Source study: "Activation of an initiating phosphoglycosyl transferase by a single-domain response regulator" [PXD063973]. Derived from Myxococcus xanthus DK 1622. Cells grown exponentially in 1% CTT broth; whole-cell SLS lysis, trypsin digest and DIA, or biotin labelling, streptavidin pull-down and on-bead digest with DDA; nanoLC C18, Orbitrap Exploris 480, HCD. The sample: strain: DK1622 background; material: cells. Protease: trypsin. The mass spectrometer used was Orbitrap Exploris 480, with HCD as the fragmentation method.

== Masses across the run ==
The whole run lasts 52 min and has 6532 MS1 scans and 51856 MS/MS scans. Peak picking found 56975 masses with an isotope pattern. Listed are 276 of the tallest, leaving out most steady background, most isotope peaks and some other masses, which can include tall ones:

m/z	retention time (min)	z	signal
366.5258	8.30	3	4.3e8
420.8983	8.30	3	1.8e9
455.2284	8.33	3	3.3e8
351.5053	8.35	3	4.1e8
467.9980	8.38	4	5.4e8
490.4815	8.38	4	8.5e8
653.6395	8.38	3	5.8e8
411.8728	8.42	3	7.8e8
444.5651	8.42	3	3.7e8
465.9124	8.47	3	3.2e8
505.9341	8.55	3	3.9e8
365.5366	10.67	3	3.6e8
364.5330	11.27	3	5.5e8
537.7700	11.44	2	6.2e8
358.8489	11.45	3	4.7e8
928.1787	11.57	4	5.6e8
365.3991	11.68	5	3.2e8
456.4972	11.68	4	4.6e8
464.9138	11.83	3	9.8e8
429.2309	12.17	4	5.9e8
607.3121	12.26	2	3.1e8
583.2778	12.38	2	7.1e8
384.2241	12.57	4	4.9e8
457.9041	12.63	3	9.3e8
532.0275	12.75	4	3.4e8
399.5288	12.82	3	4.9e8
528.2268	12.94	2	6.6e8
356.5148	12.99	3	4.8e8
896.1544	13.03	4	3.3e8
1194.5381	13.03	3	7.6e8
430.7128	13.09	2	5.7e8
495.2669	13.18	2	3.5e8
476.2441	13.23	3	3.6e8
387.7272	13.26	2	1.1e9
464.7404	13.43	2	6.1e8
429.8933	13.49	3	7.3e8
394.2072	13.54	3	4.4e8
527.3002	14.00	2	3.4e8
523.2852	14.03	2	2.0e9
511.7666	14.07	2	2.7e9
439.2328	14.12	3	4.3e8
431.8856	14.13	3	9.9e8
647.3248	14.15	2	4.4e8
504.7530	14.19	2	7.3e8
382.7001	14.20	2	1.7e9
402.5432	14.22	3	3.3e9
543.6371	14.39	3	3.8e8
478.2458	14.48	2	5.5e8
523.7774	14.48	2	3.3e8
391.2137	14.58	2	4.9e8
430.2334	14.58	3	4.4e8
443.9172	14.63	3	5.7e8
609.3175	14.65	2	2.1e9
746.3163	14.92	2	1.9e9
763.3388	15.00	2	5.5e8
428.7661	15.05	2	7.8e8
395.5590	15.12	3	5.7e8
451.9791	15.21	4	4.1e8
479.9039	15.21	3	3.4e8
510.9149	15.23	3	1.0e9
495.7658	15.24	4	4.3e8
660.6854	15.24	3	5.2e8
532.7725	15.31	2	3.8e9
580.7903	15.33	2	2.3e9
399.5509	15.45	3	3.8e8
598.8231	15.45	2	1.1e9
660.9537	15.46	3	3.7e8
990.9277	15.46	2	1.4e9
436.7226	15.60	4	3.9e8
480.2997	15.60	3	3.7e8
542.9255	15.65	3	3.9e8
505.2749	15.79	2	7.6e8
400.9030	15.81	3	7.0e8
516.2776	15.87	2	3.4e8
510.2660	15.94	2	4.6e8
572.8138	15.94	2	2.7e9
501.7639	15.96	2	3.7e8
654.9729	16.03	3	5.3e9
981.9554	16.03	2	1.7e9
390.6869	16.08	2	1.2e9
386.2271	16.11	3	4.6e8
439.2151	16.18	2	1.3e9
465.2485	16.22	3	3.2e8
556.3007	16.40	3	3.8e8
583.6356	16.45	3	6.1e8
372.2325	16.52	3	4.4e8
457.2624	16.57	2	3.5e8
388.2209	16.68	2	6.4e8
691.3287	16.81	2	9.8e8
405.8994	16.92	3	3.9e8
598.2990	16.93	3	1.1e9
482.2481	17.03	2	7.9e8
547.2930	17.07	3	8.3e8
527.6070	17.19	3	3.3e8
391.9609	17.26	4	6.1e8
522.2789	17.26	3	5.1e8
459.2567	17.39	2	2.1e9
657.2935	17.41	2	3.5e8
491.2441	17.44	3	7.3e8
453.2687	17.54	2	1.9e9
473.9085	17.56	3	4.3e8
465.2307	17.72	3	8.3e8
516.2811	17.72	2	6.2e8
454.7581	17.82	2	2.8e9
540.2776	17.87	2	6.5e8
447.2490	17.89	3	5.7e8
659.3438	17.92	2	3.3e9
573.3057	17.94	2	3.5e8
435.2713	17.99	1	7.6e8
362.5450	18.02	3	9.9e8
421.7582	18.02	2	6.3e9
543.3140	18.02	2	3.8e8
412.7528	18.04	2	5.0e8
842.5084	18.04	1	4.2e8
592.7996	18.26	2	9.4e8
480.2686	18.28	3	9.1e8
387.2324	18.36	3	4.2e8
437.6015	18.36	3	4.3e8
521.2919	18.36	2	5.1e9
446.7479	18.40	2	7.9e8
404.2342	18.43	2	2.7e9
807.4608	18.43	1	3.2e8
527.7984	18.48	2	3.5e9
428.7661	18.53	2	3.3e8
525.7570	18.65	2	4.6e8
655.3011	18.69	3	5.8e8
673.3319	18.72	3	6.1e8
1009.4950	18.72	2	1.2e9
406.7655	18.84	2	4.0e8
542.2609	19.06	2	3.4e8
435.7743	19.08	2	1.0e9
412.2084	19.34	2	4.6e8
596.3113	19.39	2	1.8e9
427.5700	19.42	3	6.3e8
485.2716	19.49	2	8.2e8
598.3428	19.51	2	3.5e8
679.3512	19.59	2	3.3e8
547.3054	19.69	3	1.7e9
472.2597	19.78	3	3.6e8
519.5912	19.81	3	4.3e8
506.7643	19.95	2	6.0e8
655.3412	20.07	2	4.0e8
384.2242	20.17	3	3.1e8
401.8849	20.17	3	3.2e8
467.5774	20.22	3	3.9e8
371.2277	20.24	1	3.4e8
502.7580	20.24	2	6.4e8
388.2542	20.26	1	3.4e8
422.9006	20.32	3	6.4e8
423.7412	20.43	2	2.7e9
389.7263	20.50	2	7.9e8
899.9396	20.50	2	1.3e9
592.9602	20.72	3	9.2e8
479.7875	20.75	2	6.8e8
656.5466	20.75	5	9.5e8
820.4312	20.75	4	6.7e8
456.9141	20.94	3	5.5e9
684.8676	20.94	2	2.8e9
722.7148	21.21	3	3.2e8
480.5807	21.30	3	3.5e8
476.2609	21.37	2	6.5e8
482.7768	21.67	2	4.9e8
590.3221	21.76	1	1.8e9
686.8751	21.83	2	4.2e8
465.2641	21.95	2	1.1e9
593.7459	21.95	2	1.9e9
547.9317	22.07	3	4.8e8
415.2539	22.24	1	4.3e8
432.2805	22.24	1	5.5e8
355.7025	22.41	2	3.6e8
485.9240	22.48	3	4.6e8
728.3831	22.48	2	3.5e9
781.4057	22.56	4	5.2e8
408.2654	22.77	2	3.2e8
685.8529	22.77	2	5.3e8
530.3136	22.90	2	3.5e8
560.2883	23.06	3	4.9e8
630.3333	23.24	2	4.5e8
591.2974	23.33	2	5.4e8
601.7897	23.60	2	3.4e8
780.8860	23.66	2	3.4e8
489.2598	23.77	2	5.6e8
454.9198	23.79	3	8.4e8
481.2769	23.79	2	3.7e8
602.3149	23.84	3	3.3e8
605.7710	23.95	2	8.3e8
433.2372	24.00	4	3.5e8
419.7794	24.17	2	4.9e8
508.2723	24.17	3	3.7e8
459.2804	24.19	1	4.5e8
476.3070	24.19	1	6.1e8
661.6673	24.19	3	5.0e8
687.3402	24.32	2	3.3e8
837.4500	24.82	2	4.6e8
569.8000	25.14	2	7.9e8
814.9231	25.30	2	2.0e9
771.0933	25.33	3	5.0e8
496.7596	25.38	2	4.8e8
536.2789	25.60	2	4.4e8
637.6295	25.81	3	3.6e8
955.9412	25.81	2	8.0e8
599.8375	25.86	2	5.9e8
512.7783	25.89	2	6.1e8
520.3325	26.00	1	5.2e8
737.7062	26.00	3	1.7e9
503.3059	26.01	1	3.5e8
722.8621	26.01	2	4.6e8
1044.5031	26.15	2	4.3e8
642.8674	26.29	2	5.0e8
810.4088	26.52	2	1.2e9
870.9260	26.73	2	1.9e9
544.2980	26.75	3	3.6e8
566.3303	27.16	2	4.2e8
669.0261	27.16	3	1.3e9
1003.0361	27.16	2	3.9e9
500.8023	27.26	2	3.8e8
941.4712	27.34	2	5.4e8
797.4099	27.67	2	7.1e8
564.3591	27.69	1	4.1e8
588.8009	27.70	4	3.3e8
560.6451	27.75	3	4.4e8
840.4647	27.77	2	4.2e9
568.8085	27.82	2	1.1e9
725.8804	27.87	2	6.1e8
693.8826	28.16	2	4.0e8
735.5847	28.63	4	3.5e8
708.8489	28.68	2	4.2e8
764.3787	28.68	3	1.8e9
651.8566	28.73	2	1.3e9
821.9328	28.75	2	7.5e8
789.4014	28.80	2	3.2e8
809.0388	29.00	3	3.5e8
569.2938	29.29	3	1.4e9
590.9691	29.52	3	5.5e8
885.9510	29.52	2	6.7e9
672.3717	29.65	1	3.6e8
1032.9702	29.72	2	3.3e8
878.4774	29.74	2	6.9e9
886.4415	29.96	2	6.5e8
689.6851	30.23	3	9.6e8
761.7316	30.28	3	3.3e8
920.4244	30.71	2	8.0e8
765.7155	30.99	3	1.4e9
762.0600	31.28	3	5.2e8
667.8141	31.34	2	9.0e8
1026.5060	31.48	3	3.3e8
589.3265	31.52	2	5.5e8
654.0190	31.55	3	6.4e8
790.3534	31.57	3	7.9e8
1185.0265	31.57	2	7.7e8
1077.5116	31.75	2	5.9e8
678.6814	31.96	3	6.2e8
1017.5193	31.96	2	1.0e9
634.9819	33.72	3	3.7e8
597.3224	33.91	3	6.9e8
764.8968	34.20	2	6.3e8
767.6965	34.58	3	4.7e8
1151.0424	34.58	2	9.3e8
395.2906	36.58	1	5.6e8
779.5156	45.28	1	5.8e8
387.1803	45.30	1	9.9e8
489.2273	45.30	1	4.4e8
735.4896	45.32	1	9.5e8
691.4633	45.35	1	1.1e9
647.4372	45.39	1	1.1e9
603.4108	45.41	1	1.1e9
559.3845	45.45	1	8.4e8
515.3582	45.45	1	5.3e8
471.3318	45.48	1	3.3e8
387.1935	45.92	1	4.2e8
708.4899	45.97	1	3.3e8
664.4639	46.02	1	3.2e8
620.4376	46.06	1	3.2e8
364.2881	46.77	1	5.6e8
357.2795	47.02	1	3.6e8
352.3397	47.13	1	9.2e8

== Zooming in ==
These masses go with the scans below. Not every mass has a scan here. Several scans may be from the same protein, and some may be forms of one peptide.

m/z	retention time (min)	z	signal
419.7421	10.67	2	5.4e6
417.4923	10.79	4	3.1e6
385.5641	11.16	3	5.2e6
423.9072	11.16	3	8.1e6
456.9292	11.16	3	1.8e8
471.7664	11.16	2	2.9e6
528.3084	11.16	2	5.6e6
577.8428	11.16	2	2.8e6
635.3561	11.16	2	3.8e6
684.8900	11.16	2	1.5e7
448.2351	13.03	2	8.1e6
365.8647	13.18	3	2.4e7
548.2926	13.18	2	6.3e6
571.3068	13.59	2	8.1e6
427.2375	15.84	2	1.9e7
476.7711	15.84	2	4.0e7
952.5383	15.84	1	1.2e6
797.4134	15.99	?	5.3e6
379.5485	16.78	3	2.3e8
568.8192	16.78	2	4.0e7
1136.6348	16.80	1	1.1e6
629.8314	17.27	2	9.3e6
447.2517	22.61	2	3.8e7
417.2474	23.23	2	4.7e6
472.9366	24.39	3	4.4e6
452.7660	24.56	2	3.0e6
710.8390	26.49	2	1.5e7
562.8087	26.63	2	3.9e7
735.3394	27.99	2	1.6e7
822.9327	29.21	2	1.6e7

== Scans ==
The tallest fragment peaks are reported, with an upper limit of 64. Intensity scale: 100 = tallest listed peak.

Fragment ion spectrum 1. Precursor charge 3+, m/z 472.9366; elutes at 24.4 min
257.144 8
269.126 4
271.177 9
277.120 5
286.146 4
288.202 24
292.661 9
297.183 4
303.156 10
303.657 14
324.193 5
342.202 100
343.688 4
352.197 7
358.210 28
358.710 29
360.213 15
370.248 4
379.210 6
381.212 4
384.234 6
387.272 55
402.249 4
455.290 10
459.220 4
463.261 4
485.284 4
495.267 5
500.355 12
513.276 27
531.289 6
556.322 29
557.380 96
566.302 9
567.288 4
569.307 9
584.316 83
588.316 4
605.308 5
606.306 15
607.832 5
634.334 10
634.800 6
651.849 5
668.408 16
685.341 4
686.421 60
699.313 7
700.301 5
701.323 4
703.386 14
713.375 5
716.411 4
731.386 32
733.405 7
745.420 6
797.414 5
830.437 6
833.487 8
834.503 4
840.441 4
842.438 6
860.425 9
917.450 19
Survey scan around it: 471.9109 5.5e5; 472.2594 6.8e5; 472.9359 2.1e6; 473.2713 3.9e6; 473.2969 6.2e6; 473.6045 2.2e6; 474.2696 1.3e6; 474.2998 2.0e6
Potential peptides:
* ERVQAFEGIVIR (confidence 99%)
Marked peaks:
mz,ion
557.38,y(5)
584.32,b(5)
686.42,y(6)
387.27,y(3)
731.39,b(6)
556.32,a(5)
513.28,b(4)
288.20,y(2)
917.45,b(8)
668.41,y(6)-H2O
703.39,a(6)
500.36,y(4)
292.66,b(5)²⁺
566.30,b(5)-H2O
271.18,y(2)-NH3
860.43,b(7)
833.49,y(7)
257.14,b(4)²⁺
384.23,int RVQ
495.27,b(4)-H2O
713.38,b(6)-H2O
277.12,int FE
269.13,b(2)-NH3
567.29,b(5)-NH3
485.28,a(4)
459.22,b(8)²⁺
286.15,b(2)
370.25,y(3)-NH3

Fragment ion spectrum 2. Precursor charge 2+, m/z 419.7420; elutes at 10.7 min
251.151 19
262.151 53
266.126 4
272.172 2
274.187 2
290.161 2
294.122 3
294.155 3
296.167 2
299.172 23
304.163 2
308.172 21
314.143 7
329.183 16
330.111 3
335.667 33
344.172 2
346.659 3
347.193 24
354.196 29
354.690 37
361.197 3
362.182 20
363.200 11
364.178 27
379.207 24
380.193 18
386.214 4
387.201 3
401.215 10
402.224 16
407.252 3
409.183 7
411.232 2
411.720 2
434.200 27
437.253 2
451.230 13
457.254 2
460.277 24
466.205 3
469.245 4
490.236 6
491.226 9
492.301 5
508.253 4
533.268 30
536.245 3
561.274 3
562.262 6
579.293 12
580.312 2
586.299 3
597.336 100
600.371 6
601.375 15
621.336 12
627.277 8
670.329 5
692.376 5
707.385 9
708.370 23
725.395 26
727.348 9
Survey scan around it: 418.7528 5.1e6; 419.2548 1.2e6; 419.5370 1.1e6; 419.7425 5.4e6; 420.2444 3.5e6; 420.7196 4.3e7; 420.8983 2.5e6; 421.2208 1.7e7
Potential peptides:
* IQHIEAK (confidence 98%)
Marked peaks:
mz,ion
597.34,y(5)
354.69,y(6)-NH3²⁺
354.20,y(6)-H2O²⁺
725.40,y(6)
460.28,y(4)
347.19,y(3)
379.21,b(3)
708.37,y(6)-NH3
299.17,y(5)²⁺
362.18,b(3)-NH3
251.15,int HI
380.19,int HIE
329.18,y(3)-H2O
451.23,int HIEA
621.34,b(5)
363.20,y(6)²⁺
707.39,y(6)-H2O
692.38,b(6)
266.13,int QH
508.25,int QHIE
361.20,b(3)-H2O
411.23,parent-NH3²⁺
580.31,y(5)-NH3

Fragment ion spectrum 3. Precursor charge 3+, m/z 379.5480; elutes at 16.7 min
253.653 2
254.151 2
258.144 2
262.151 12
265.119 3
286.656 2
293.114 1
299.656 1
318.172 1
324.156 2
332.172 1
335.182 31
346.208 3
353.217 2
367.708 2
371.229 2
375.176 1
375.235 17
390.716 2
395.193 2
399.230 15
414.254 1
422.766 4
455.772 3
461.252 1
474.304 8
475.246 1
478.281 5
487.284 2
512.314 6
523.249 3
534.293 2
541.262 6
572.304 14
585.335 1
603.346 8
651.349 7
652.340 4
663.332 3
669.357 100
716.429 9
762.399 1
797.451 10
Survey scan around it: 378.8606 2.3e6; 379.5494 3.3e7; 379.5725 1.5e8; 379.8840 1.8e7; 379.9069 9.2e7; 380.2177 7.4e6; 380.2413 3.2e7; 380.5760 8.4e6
Potential peptides:
* YEKIEVLSR (confidence 99%)
Marked peaks:
mz,ion
375.24,y(3)
262.15,y(2)
716.43,y(6)
603.35,y(5)
474.30,y(4)
478.28,y(8)-H2O²⁺
422.77,y(7)²⁺
265.12,a(2)
663.33,b(5)
371.23,int EKI
487.28,y(8)²⁺
353.22,int EKI-H2O
534.29,b(4)
585.34,y(5)-H2O
293.11,b(2)
414.25,y(7)-NH3²⁺
332.17,b(5)²⁺
762.40,b(6)
Looks chimeric with: LIIKPPEAQK/3 at m/z 379.57, with y(3) 346.21, y(5) 572.30, y(6) 669.36, y(7) 797.45

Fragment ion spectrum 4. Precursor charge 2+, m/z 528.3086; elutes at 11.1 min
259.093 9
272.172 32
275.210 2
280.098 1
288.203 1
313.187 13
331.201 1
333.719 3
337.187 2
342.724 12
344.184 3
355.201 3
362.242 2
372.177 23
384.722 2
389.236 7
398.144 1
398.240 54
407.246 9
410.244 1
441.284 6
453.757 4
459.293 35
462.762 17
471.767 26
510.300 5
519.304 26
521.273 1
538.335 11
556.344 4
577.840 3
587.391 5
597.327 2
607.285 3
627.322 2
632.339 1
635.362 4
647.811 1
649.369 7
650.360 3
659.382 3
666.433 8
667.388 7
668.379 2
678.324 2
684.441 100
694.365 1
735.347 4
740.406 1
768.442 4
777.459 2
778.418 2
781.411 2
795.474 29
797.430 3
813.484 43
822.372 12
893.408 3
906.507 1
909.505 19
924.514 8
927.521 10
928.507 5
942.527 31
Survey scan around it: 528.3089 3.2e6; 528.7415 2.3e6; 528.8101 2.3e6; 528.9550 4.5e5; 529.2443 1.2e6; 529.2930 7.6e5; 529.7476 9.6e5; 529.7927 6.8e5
Potential peptides:
* IEEPKPSKK (confidence 99%)
Marked peaks:
mz,ion
684.44,y(6)
398.24,y(7)-H2O²⁺
813.48,y(7)
459.29,y(4)
942.53,y(8)
795.47,y(7)-H2O
519.30,parent-H2O²⁺
471.77,y(8)²⁺
372.18,b(3)
909.51,b(8)
462.76,y(8)-H2O²⁺
313.19,int KPS
342.72,y(6)²⁺
538.34,int PKPSK
259.09,int EE
407.25,y(7)²⁺
924.51,y(8)-H2O
666.43,y(6)-H2O
441.28,y(4)-H2O
587.39,y(5)
333.72,y(6)-H2O²⁺
344.18,a(3)
355.20,int EPK
275.21,y(2)
781.41,b(7)
597.33,b(5)
362.24,y(3)
337.19,int EPK-H2O

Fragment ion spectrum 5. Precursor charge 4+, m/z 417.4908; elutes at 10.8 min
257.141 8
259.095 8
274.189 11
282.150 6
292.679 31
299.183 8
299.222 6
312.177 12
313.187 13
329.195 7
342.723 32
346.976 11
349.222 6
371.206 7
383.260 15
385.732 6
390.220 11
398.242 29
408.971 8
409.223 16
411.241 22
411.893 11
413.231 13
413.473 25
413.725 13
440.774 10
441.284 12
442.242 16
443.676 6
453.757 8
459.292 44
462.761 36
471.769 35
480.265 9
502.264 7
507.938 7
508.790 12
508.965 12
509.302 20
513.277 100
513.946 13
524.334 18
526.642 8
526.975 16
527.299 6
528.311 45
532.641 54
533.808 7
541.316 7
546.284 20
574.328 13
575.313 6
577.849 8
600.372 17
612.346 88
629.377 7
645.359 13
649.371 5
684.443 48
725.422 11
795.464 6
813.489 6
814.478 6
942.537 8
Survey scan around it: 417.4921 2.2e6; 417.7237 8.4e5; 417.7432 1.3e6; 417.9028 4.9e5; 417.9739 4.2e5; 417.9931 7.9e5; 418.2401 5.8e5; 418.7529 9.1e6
Compared with scan 4, this peptide measures about 611.33 Da heavier. The peaks in common include scan 4's y(4), y(6), y(6)²⁺, y(7), y(8) and y(8)²⁺.
Potential peptides:
* AARVDVIEEPKPSKK (confidence 99%)
Marked peaks:
mz,ion
513.28,b(5)
612.35,b(6)
532.64,y(14)³⁺
684.44,y(6)
528.31,y(9)²⁺
459.29,y(4)
462.76,y(8)-H2O²⁺
471.77,y(8)²⁺
342.72,y(6)²⁺
398.24,y(7)-H2O²⁺
509.30,y(13)³⁺ iso1
442.24,int ARVD
313.19,int KPS
413.23,parent-NH3⁴⁺
508.97,y(13)³⁺
441.28,y(4)-H2O
725.42,b(7)
259.10,int EE
577.85,y(10)²⁺
299.18,b(3)
257.14,b(5)²⁺
942.54,y(8)
371.21,int RVD
795.46,y(7)-H2O
813.49,y(7)

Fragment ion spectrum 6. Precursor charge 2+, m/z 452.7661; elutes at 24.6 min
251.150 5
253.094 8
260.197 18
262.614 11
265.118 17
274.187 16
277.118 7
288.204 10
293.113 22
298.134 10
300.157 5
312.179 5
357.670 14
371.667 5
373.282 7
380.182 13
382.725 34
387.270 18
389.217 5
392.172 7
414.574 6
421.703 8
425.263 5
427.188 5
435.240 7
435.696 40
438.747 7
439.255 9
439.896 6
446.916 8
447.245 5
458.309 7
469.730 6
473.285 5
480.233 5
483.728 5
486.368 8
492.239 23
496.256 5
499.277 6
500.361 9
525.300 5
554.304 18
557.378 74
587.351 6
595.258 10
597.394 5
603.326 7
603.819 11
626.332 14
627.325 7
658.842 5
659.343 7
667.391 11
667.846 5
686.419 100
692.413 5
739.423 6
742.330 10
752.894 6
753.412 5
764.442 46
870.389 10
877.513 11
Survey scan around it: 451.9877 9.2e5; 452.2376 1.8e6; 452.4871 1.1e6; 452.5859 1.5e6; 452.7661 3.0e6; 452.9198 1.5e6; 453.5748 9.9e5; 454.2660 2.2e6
Compared with scan 1, this peptide measures about 512.27 Da lighter. The peaks in common include scan 1's y(2), y(3), y(4), y(5) and y(6).
Potential peptides:
* AFEGIVIR (confidence 99%)
Marked peaks:
mz,ion
686.42,y(6)
557.38,y(5)
387.27,y(3)
288.20,y(2)
500.36,y(4)
300.16,int EGI

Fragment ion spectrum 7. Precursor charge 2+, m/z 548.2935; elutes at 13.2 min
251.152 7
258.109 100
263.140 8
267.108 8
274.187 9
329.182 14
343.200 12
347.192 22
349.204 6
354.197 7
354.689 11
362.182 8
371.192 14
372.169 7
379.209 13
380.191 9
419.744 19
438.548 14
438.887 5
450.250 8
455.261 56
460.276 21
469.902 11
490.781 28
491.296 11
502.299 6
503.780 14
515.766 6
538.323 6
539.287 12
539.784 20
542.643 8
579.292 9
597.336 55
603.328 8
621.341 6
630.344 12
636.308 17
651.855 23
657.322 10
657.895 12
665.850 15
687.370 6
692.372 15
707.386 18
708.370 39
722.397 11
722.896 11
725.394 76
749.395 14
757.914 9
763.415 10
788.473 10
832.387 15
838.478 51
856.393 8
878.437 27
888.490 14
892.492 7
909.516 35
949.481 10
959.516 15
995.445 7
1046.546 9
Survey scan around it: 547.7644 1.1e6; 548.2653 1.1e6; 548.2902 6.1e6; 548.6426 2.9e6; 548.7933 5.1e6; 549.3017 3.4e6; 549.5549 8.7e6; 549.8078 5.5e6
Compared with scan 2, this peptide measures about 257.10 Da heavier. Shared peaks include that scan's y(3), y(4), y(5) and y(6). Shifted by that mass: scan 2's b(3) to 636.31 (b(6) here), b(5) to 878.44 (b(8) here), b(6) to 949.48 (b(9) here).
Potential peptides:
* N[Deamidated]AAIQHIEAK (confidence 99%)
Marked peaks:
mz,ion
258.11,b(3)
725.39,y(6)
455.26,y(8)²⁺
597.34,y(5)
838.48,y(7)
708.37,y(6)-NH3
909.52,y(8)
490.78,y(9)²⁺
878.44,b(8)
347.19,y(3)
460.28,y(4)
539.78,parent-NH3²⁺
419.74,y(7)²⁺
707.39,y(6)-H2O
636.31,b(6)
371.19,b(4)
749.40,b(7)
329.18,y(3)-H2O
379.21,int IQH
343.20,a(4)
539.29,parent-H2O²⁺
354.69,y(6)-NH3²⁺
949.48,b(9)
380.19,int HIE
362.18,int HIE-H2O
450.25,int AIQH
892.49,y(8)-NH3
251.15,int HI
354.20,y(6)-H2O²⁺

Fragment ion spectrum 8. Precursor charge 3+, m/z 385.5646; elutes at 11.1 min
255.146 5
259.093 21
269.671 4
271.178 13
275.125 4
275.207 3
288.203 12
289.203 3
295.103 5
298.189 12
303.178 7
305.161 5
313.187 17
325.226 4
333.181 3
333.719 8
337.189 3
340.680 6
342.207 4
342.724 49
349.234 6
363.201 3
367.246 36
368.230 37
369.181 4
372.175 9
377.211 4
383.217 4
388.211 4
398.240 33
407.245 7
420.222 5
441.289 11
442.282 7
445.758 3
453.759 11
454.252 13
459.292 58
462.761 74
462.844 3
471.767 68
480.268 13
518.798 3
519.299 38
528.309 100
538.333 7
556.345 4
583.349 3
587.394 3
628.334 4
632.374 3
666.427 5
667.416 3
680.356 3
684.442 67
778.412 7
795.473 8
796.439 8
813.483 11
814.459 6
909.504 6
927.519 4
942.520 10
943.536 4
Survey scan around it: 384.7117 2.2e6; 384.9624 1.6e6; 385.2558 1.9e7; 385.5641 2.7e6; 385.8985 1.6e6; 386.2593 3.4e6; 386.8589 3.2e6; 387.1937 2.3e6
Against scan 4, this peptide measures about 99.07 Da heavier. The two peak together, so the shorter may have broken off the longer in the ion source. The peaks in common include scan 4's y(2), y(4), y(6), y(6)²⁺, y(7), y(7)²⁺, y(8) and y(8)²⁺.
Potential peptides:
* VIEEPKPSKK (confidence 99%)
Marked peaks:
mz,ion
528.31,y(9)²⁺
462.76,y(8)-H2O²⁺
471.77,y(8)²⁺
684.44,y(6)
459.29,y(4)
342.72,y(6)²⁺
519.30,y(9)-H2O²⁺
398.24,y(7)-H2O²⁺
259.09,int EE
313.19,int KPS
813.48,y(7)
942.52,y(8)
372.18,int IEE
795.47,y(7)-H2O
333.72,y(6)-H2O²⁺
407.25,y(7)²⁺
538.33,int PKPSK
666.43,y(6)-H2O
342.21,b(3)
667.42,y(6)-NH3
275.21,y(2)

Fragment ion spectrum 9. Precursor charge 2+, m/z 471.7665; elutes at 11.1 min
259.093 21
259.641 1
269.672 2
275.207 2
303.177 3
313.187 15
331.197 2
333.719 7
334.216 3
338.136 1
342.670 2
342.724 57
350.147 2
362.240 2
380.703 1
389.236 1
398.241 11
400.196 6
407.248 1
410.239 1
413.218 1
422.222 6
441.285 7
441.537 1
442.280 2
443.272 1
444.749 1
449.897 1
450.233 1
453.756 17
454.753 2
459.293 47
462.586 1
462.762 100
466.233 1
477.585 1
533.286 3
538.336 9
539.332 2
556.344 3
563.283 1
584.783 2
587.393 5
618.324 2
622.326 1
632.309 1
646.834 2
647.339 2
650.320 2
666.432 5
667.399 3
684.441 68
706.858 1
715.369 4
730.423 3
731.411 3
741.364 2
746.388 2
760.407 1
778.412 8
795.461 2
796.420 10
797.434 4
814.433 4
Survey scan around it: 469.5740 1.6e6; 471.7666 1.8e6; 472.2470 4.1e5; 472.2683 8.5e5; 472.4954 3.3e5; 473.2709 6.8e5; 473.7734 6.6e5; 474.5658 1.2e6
Compared with scan 4, the neutral mass is about 113.08 Da lighter. The two peak together, so the shorter may have broken off the longer in the ion source. The peaks in common include that scan's y(2), y(3), y(4), y(5), y(6), y(6)²⁺ and y(7)²⁺. Moved by the same mass: that scan's b(3) to 259.09 (b(2) here), b(8) to 796.42 (b(7) here).
Potential peptides:
* EEPKPSKK (confidence 99%)
Marked peaks:
mz,ion
462.76,parent-H2O²⁺
684.44,y(6)
342.72,y(6)²⁺
459.29,y(4)
259.09,b(2)
313.19,int KPS
398.24,y(7)-H2O²⁺
796.42,b(7)
538.34,int PKPSK
778.41,b(7)-H2O
441.29,y(4)-H2O
333.72,y(6)-H2O²⁺
666.43,y(6)-H2O
587.39,y(5)
650.32,b(6)-H2O
275.21,y(2)
362.24,y(3)
410.24,int PKPS
466.23,b(4)-H2O
407.25,y(7)²⁺
563.28,b(5)-H2O
338.14,b(3)-H2O

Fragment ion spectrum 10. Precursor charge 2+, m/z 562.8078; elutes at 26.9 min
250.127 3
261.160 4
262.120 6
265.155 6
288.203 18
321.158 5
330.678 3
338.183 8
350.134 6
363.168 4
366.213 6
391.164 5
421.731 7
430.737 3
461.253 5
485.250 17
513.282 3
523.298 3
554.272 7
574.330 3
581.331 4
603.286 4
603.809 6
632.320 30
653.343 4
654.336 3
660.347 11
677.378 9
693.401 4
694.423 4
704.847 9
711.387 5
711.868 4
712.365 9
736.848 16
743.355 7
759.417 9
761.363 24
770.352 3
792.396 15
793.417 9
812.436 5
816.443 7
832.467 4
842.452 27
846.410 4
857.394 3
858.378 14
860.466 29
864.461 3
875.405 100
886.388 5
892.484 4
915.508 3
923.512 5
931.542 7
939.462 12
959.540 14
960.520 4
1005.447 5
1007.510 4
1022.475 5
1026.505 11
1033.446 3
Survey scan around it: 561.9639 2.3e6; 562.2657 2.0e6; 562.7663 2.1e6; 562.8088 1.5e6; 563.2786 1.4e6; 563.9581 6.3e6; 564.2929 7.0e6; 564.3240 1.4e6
Potential peptides:
* FLRQDVTVF (confidence 95%)
Marked peaks:
mz,ion
860.47,b(7)
842.45,b(7)-H2O
959.54,b(8)
660.35,b(5)
759.42,b(6)
931.54,a(8)
421.73,b(7)-H2O²⁺
265.16,y(2)
960.52,y(8)-NH3
832.47,a(7)
261.16,b(2)
330.68,b(5)²⁺
430.74,b(7)²⁺
513.28,int LRQD
864.46,y(7)

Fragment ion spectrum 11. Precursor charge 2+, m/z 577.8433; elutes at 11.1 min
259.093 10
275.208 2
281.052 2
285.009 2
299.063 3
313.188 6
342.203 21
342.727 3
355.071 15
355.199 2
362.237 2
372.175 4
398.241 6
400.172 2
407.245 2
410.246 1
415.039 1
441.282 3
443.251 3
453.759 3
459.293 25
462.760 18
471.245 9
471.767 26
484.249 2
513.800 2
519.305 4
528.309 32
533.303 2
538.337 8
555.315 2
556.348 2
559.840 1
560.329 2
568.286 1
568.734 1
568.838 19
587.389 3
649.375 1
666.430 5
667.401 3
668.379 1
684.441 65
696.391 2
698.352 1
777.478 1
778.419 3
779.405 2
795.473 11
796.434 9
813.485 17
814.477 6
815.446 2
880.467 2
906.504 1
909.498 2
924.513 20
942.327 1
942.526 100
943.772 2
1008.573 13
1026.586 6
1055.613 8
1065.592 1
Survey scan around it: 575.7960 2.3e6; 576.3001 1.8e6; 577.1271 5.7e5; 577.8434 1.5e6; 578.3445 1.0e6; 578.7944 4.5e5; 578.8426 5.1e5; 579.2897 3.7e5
The same neutral mass as scan 8, in a different charge state and at about the same time. Shared peaks include that scan's y(4), y(6), y(6)²⁺, y(7), y(7)²⁺, y(8), y(8)²⁺ and y(9)²⁺.
Potential peptides:
* VIEEPKPSKK (confidence 99%)
Marked peaks:
mz,ion
942.53,y(8)
684.44,y(6)
528.31,y(9)²⁺
471.77,y(8)²⁺
459.29,y(4)
342.20,b(3)
924.51,y(8)-H2O
568.84,parent-H2O²⁺
462.76,y(8)-H2O²⁺
813.49,y(7)
1008.57,b(9)
795.47,y(7)-H2O
259.09,int EE
471.25,b(4)
538.34,int PKPSK
1055.61,y(9)
398.24,y(7)-H2O²⁺
313.19,int KPS
666.43,y(6)-H2O
519.31,y(9)-H2O²⁺
372.18,int IEE
441.28,y(4)-H2O
443.25,a(4)
342.73,y(6)²⁺
587.39,y(5)
696.39,b(6)
275.21,y(2)
362.24,y(3)
407.25,y(7)²⁺
355.20,int EPK

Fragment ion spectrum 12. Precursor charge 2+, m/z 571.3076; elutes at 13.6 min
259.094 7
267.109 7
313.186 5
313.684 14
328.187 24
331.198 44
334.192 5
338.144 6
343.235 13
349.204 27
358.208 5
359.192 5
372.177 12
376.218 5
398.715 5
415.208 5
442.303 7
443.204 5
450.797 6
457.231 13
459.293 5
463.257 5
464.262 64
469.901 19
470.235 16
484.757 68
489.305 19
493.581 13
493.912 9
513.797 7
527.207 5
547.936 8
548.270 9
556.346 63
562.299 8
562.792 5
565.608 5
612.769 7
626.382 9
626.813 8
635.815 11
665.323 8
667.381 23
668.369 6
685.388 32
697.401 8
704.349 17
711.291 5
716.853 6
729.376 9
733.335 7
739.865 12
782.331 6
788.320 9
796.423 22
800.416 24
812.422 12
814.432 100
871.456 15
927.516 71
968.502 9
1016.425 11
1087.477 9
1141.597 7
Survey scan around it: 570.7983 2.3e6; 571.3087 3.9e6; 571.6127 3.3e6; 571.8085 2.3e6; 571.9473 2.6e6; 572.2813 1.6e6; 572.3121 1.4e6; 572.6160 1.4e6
Potential peptides:
* DVIEEPKPSK (confidence 99%)
Marked peaks:
mz,ion
814.43,y(7)
927.52,y(8)
464.26,y(8)²⁺
556.35,y(5)
331.20,y(3)
685.39,y(6)
328.19,b(3)
667.38,y(6)-H2O
796.42,y(7)-H2O
457.23,b(4)
372.18,int IEE
562.30,parent-H2O²⁺
259.09,int EE
513.80,y(9)²⁺
668.37,y(6)-NH3
562.79,parent-NH3²⁺
459.29,y(4)
313.19,y(3)-H2O
334.19,y(6)-H2O²⁺
398.72,y(7)-H2O²⁺

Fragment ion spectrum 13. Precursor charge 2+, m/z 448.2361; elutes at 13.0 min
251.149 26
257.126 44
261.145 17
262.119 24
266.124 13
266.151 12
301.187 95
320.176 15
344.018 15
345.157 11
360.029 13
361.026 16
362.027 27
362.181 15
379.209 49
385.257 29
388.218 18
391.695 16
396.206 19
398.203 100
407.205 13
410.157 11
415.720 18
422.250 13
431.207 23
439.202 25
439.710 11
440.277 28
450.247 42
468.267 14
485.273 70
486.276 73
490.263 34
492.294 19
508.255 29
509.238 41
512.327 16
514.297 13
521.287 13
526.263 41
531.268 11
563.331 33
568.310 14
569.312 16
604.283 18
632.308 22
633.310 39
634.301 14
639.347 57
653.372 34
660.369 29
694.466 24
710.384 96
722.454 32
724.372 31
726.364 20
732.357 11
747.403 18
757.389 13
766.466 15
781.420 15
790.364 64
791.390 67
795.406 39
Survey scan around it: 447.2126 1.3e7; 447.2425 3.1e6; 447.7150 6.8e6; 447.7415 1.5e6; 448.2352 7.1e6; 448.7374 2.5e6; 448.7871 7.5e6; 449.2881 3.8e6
Potential peptides:
* NAAIQHIE (confidence 99%)
Marked peaks:
mz,ion
398.20,y(3)
710.38,y(6)
639.35,y(5)
379.21,int IQH
257.13,b(3)
450.25,int AIQH
509.24,y(4)-NH3
526.26,y(4)
508.26,y(4)-H2O
492.29,int IQHI
261.15,y(2)
320.18,y(5)²⁺
781.42,y(7)

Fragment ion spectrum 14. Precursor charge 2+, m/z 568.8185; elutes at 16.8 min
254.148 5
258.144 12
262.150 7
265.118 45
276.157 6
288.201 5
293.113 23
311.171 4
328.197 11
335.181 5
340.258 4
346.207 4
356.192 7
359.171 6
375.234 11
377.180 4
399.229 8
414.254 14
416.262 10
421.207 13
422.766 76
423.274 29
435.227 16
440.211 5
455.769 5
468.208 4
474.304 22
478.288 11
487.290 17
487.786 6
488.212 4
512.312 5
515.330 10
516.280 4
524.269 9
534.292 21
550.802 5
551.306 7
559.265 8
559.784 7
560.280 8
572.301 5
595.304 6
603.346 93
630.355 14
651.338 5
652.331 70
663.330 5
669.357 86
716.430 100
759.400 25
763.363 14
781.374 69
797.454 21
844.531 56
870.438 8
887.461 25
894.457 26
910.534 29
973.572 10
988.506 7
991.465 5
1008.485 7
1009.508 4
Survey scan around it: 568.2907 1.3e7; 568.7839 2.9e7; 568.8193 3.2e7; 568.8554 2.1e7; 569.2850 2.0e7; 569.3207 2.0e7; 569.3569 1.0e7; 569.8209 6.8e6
Same neutral mass as scan 3, at another charge and at about the same time. Recurring here: that scan's b(5), y(2), y(3), y(4), y(5), y(6), y(7)²⁺ and y(8)²⁺.
Potential peptides:
* YEKIEVLSR (confidence 99%)
Marked peaks:
mz,ion
716.43,y(6)
603.35,y(5)
422.77,y(7)²⁺
844.53,y(7)
265.12,a(2)
293.11,b(2)
474.30,y(4)
534.29,b(4)
487.29,y(8)²⁺
414.25,y(7)-NH3²⁺
421.21,b(3)
258.14,int EK
478.29,y(8)-H2O²⁺
375.23,y(3)
973.57,y(8)
262.15,y(2)
663.33,b(5)
516.28,b(4)-H2O
Looks chimeric with: FTQEDVQIR/2 at m/z 568.29, with y(2) 288.20, b(3) 377.18, y(3) 416.26, y(4) 515.33, y(5) 630.36, y(6) 759.40, y(7) 887.46, y(8) 988.51

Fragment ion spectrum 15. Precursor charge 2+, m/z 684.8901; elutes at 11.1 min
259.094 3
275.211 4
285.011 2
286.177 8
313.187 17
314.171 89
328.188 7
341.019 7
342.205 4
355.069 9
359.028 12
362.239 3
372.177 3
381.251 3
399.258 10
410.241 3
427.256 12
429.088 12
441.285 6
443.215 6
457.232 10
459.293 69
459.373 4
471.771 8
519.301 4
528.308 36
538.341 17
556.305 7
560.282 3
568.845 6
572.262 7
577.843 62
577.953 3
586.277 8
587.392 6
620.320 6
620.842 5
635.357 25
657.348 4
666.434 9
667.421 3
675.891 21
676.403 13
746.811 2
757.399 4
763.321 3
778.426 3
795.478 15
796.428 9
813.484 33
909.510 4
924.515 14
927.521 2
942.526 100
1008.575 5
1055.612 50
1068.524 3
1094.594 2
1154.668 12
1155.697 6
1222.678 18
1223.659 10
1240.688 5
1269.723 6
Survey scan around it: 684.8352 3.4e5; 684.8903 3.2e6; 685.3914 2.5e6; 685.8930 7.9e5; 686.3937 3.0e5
Relative to scan 11, this peptide measures about 214.09 Da heavier. The two peak together, so the shorter may have broken off the longer in the ion source. The peaks in common include scan 11's y(3), y(4), y(5), y(7), y(8), y(8)²⁺, y(9) and y(9)²⁺. Moved by the same mass: scan 11's b(3) to 556.31 (b(5) here), b(9) to 1222.68 (b(11) here).
Potential peptides:
* VDVIEEPKPSKK (confidence 99%)
Marked peaks:
mz,ion
942.53,y(8)
314.17,b(3)
459.29,y(4)
577.84,y(10)²⁺
1055.61,y(9)
528.31,y(9)²⁺
813.48,y(7)
635.36,y(11)²⁺
675.89,parent-H2O²⁺
1222.68,b(11)
313.19,int KPS
795.48,y(7)-H2O
924.52,y(8)-H2O
427.26,b(4)
1154.67,y(10)
399.26,a(4)
457.23,int DVIE
666.43,y(6)-H2O
286.18,a(3)
471.77,y(8)²⁺
328.19,int DVI
556.31,b(5)
1269.72,y(11)
441.29,y(4)-H2O
568.85,y(10)-H2O²⁺
587.39,y(5)
275.21,y(2)
342.21,int VIE
519.30,y(9)-H2O²⁺
372.18,int IEE
259.09,int EE
667.42,y(6)-NH3
362.24,y(3)
410.24,int PKPS
1094.59,b(10)

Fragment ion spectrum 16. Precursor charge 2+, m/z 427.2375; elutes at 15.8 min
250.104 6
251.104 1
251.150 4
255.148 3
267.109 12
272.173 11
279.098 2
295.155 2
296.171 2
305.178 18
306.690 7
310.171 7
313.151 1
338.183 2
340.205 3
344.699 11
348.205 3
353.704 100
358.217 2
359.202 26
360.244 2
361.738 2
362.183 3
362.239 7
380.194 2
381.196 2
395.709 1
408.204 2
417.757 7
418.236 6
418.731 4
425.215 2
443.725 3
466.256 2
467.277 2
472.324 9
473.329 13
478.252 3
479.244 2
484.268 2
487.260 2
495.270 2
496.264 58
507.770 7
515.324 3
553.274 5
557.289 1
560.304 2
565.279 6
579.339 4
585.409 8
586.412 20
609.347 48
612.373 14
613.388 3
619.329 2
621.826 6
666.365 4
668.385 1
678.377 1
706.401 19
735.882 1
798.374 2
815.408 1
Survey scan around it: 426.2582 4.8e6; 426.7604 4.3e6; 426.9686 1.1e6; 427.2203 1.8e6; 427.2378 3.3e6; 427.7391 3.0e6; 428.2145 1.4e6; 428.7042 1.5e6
Potential peptides:
* FPLHSPR (confidence 98%)
Marked peaks:
mz,ion
353.70,y(6)²⁺
496.26,y(4)
609.35,y(5)
359.20,y(3)
706.40,y(6)
305.18,y(5)²⁺
272.17,y(2)
344.70,y(6)-H2O²⁺
418.24,parent-H2O²⁺
251.15,int LH
478.25,y(4)-H2O
348.21,int PLH
255.15,y(2)-NH3
340.21,b(3)-H2O
358.22,b(3)
467.28,a(4)
495.27,b(4)
338.18,int LHS
296.17,y(5)-H2O²⁺

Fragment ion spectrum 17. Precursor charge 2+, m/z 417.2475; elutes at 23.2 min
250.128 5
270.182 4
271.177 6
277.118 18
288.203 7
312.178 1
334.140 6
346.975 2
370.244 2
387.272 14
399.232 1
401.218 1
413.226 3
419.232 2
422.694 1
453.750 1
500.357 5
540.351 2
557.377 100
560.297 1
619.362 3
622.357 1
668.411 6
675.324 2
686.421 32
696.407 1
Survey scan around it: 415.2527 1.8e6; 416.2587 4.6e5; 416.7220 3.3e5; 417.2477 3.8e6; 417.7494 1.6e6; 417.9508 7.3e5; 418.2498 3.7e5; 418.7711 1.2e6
Relative to scan 6, the neutral mass is about 71.04 Da lighter. Shared peaks include scan 6's y(2), y(3), y(4), y(5) and y(6).
Potential peptides:
* FEGIVIR (confidence 99%)
Marked peaks:
mz,ion
557.38,y(5)
686.42,y(6)
277.12,b(2)
387.27,y(3)
288.20,y(2)
334.14,b(3)
668.41,y(6)-H2O
271.18,y(2)-NH3
500.36,y(4)
270.18,int GIV
370.24,y(3)-NH3
540.35,y(5)-NH3

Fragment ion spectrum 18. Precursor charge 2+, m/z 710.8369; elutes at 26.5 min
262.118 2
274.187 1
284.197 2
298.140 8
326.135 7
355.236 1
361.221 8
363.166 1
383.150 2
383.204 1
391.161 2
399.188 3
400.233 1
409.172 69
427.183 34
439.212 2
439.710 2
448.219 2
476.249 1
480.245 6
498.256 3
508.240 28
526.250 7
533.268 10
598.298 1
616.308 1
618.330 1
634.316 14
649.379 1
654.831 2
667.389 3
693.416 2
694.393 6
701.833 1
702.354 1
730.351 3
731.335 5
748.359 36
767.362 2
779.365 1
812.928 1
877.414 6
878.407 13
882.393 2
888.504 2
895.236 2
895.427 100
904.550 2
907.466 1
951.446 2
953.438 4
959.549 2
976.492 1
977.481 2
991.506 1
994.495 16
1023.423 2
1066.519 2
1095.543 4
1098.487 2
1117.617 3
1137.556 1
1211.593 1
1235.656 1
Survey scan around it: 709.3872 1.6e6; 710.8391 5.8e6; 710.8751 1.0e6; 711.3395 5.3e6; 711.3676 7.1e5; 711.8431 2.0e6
Potential peptides:
* [Gln->pyro-Glu]-QDVTVFNTGDSVR (confidence 99%)
Marked peaks:
mz,ion
895.43,y(8)
409.17,b(4)-H2O
748.36,y(7)
427.18,b(4)
508.24,b(5)-H2O
994.50,y(9)
634.32,y(6)
878.41,y(8)-NH3
533.27,y(5)
361.22,y(3)
298.14,a(3)
326.14,b(3)
526.25,b(5)
877.41,y(8)-H2O
731.34,y(7)-NH3
1095.54,y(10)
498.26,a(5)
399.19,a(4)
730.35,y(7)-H2O
439.71,y(8)-H2O²⁺ iso1
439.21,y(8)-H2O²⁺
262.12,int FN
448.22,y(8)²⁺
476.25,y(4)
616.31,y(6)-H2O
976.49,y(9)-H2O
274.19,y(2)
363.17,int FNT
701.83,parent-H2O²⁺

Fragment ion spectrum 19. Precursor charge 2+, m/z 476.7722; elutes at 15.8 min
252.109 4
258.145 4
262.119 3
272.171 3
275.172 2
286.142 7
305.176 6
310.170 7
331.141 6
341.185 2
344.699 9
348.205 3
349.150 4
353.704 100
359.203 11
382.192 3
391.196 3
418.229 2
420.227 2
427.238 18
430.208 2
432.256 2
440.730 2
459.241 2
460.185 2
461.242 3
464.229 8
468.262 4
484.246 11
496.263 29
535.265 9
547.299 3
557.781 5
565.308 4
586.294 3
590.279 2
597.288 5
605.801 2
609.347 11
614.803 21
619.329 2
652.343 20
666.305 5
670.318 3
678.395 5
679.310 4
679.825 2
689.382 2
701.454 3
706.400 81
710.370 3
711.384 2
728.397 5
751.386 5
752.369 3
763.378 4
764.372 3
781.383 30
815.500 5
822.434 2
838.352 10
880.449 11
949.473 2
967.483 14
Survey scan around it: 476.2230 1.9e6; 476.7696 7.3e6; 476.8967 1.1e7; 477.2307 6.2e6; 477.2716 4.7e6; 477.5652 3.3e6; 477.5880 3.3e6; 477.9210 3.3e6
Compared with scan 16, this peptide measures about 99.07 Da heavier. The two peak together, so the shorter may have broken off the longer in the ion source. Recurring here: scan 16's y(2), y(3), y(4), y(5), y(5)²⁺, y(6) and y(6)²⁺.
Potential peptides:
* VFPLHSPR (confidence 99%)
Marked peaks:
mz,ion
353.70,y(6)²⁺
706.40,y(6)
496.26,y(4)
427.24,y(7)²⁺
359.20,y(3)
609.35,y(5)
344.70,y(6)-H2O²⁺
305.18,y(5)²⁺
468.26,parent-NH3²⁺
348.21,int PLH
272.17,y(2)
418.23,y(7)-H2O²⁺
Looks chimeric with: HNLSLLQK/2 at m/z 476.78, with b(2) 252.11, y(2) 275.17, b(5) 565.31, b(6) 678.40, y(6) 701.45, y(7) 815.50

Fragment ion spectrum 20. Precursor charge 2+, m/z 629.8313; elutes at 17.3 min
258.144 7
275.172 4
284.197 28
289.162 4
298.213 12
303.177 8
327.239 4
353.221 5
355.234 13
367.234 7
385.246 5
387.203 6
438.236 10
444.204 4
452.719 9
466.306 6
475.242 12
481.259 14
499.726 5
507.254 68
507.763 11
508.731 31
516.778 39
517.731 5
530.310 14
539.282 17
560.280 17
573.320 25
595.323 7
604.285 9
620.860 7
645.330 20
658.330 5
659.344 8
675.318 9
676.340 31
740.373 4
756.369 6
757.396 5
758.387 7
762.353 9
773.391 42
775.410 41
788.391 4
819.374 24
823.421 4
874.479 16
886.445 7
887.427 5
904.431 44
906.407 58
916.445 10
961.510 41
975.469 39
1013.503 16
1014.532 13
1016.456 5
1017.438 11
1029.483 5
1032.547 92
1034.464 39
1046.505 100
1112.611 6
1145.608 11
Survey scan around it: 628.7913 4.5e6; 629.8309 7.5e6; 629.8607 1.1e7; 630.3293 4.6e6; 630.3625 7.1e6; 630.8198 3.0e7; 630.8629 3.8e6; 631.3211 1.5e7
Potential peptides:
* LVAAMQDNIQR (confidence 99%)
Marked peaks:
mz,ion
1046.51,y(9)
904.43,y(7)
773.39,y(6)
975.47,y(8)
284.20,b(3)
645.33,y(5)
530.31,y(4)
355.23,b(4)
452.72,y(7)²⁺
303.18,y(2)
756.37,y(6)-NH3
387.20,y(6)²⁺
1029.48,y(9)-NH3
327.24,a(4)
444.20,y(7)-NH3²⁺
Looks chimeric with: LLQSGSAEWNR/2 at m/z 630.82, with y(2) 289.16, y(3) 475.24, y(4) 604.29, y(5) 675.32, y(6) 762.35, y(7) 819.37, y(8) 906.41, y(9) 1034.46

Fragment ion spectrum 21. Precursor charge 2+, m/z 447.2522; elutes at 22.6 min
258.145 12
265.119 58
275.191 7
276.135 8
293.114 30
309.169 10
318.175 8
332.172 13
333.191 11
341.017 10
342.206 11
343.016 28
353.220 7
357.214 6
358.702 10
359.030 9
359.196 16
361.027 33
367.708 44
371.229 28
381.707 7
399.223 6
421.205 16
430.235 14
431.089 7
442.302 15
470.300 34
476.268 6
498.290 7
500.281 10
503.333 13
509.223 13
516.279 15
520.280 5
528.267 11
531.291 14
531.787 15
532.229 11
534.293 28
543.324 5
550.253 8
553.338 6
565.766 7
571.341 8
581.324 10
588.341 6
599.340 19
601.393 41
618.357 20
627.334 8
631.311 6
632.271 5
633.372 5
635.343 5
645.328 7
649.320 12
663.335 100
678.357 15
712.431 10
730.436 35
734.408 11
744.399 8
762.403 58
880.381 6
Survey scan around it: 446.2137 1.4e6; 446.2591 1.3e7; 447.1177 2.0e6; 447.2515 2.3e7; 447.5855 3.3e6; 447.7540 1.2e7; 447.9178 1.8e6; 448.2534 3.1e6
Against scan 3, this peptide measures about 243.13 Da lighter. Recurring here: scan 3's b(2), b(4), b(5), b(5)²⁺ and b(6).
Potential peptides:
* YEKIEVL (confidence 99%)
Marked peaks:
mz,ion
663.34,b(5)
265.12,a(2)
762.40,b(6)
601.39,y(5)
730.44,y(6)
470.30,int KIEV
293.11,b(2)
371.23,int EKI
534.29,b(4)
421.21,b(3)
516.28,b(4)-H2O
332.17,b(5)²⁺
258.15,int EK
342.21,y(3)-H2O
734.41,a(6)
712.43,y(6)-H2O
744.40,b(6)-H2O
381.71,b(6)²⁺
645.33,b(5)-H2O
353.22,int EKI-H2O
635.34,a(5)

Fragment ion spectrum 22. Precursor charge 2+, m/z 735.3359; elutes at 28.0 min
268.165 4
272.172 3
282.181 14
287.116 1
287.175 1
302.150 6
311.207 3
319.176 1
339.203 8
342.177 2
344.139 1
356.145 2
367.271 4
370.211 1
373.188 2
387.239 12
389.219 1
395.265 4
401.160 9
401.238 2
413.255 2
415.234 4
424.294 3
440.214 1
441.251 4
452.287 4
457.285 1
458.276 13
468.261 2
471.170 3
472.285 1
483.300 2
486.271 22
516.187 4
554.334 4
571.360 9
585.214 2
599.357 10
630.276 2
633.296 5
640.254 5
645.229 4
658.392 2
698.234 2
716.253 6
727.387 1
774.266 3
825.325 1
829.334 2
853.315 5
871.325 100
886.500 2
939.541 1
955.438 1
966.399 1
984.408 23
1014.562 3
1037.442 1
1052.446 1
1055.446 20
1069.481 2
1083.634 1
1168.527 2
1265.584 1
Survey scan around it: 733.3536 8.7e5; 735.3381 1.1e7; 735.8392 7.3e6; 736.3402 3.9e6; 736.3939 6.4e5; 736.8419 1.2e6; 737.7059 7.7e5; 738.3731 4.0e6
Potential peptides:
* FGPIAIPEEDGGMH (confidence 90%)
Marked peaks:
mz,ion
871.33,y(8)
984.41,y(9)
486.27,b(5)
1055.45,y(10)
282.18,int PIA
458.28,a(5)
387.24,a(4)
599.36,b(6)
571.36,a(6)
401.16,y(4)
339.20,int GPIA
302.15,b(3)
633.30,y(12)²⁺
853.32,y(8)-H2O
395.27,int PIAI
415.23,b(4)
645.23,y(6)
516.19,y(5)
268.17,int GPI
471.17,int PEED
774.27,y(7)
1168.53,y(11)
356.15,int PEE
468.26,b(5)-H2O
585.21,int PEEDGG
344.14,y(3)
966.40,y(9)-H2O
1265.58,y(12)
1037.44,y(10)-H2O
287.12,y(2)

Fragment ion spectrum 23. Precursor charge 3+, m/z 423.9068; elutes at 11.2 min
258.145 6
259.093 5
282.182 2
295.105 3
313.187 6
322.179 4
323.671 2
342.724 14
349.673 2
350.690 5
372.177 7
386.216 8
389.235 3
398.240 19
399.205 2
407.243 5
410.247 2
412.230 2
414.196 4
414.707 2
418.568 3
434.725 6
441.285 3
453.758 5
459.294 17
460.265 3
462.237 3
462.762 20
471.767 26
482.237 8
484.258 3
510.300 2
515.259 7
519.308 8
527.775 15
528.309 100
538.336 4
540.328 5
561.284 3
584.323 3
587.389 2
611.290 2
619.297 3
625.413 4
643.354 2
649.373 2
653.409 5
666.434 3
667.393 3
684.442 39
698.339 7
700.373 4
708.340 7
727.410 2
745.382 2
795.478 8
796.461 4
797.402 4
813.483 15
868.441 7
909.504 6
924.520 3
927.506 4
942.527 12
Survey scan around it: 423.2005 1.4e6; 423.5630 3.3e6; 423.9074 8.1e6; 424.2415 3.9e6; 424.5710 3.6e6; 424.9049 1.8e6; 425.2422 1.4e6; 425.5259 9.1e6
Against scan 15, this peptide measures about 99.07 Da lighter. The two peak together, so the shorter may have broken off the longer in the ion source. Shared peaks include scan 15's y(4), y(5), y(7), y(8), y(8)²⁺ and y(9)²⁺.
Potential peptides:
* DVIEEPKPSKK (confidence 99%)
Marked peaks:
mz,ion
528.31,y(9)²⁺
684.44,y(6)
471.77,y(8)²⁺
462.76,y(8)-H2O²⁺
398.24,y(7)-H2O²⁺
459.29,y(4)
813.48,y(7)
342.72,y(6)²⁺
942.53,y(8)
519.31,y(9)-H2O²⁺
795.48,y(7)-H2O
372.18,int IEE
313.19,int KPS
259.09,int EE
407.24,y(7)²⁺
796.46,y(7)-NH3
538.34,int PKPSK
441.29,y(4)-H2O
666.43,y(6)-H2O
924.52,y(8)-H2O
587.39,y(5)

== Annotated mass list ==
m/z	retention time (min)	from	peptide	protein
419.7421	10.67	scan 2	IQHIEAK	rplS
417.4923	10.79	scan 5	AARVDVIEEPKPSKK	rplS
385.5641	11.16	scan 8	VIEEPKPSKK	rplS
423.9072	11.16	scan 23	DVIEEPKPSKK	rplS
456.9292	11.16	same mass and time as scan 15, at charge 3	VDVIEEPKPSKK	rplS
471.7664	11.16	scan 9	EEPKPSKK	rplS
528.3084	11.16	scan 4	IEEPKPSKK	rplS
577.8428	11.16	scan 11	VIEEPKPSKK	rplS
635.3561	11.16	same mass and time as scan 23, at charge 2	DVIEEPKPSKK	rplS
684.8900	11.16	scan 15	VDVIEEPKPSKK	rplS
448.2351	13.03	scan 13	NAAIQHIE	rplS
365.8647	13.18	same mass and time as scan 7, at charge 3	N[Deamidated]AAIQHIEAK	rplS
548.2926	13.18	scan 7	N[Deamidated]AAIQHIEAK	rplS
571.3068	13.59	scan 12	DVIEEPKPSK	rplS
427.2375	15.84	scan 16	FPLHSPR	rplS
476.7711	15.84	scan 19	VFPLHSPR	rplS
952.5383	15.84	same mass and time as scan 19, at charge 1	VFPLHSPR	rplS
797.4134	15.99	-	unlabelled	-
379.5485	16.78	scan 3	YEKIEVLSR	rplS
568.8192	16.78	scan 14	YEKIEVLSR	rplS
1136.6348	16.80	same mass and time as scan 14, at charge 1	YEKIEVLSR	rplS
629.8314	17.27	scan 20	LVAAMQDNIQR	DUF3467 domain-containing protein (Q1CXJ2)
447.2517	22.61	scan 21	YEKIEVL	rplS
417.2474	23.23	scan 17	FEGIVIR	rplS
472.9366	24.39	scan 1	ERVQAFEGIVIR	rplS
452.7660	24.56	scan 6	AFEGIVIR	rplS
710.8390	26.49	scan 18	[Gln->pyro-Glu]-QDVTVFNTGDSVR	rplS
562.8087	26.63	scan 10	FLRQDVTVF	rplS
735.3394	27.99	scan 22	FGPIAIPEEDGGMH	DUF3467 domain-containing protein (Q1CXJ2)
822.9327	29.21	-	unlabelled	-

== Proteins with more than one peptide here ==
- Scans 1, 2, 3, 4, 5, 6, 7, 8, 9, 10, 11, 12, 13, 14, 15, 16, 17, 18, 19, 21 and 23: 19 peptides of Large ribosomal subunit protein bL19 (rplS, Q1D6I1). These scans cover residues 3-28, 39-50, 74-90 and 108-122 of its 127 residues.
- Scans 20 and 22: 2 peptides of DUF3467 domain-containing protein (MXAN_6763, Q1CXJ2). These scans cover residues 68-78 and 83-96 of its 96 residues.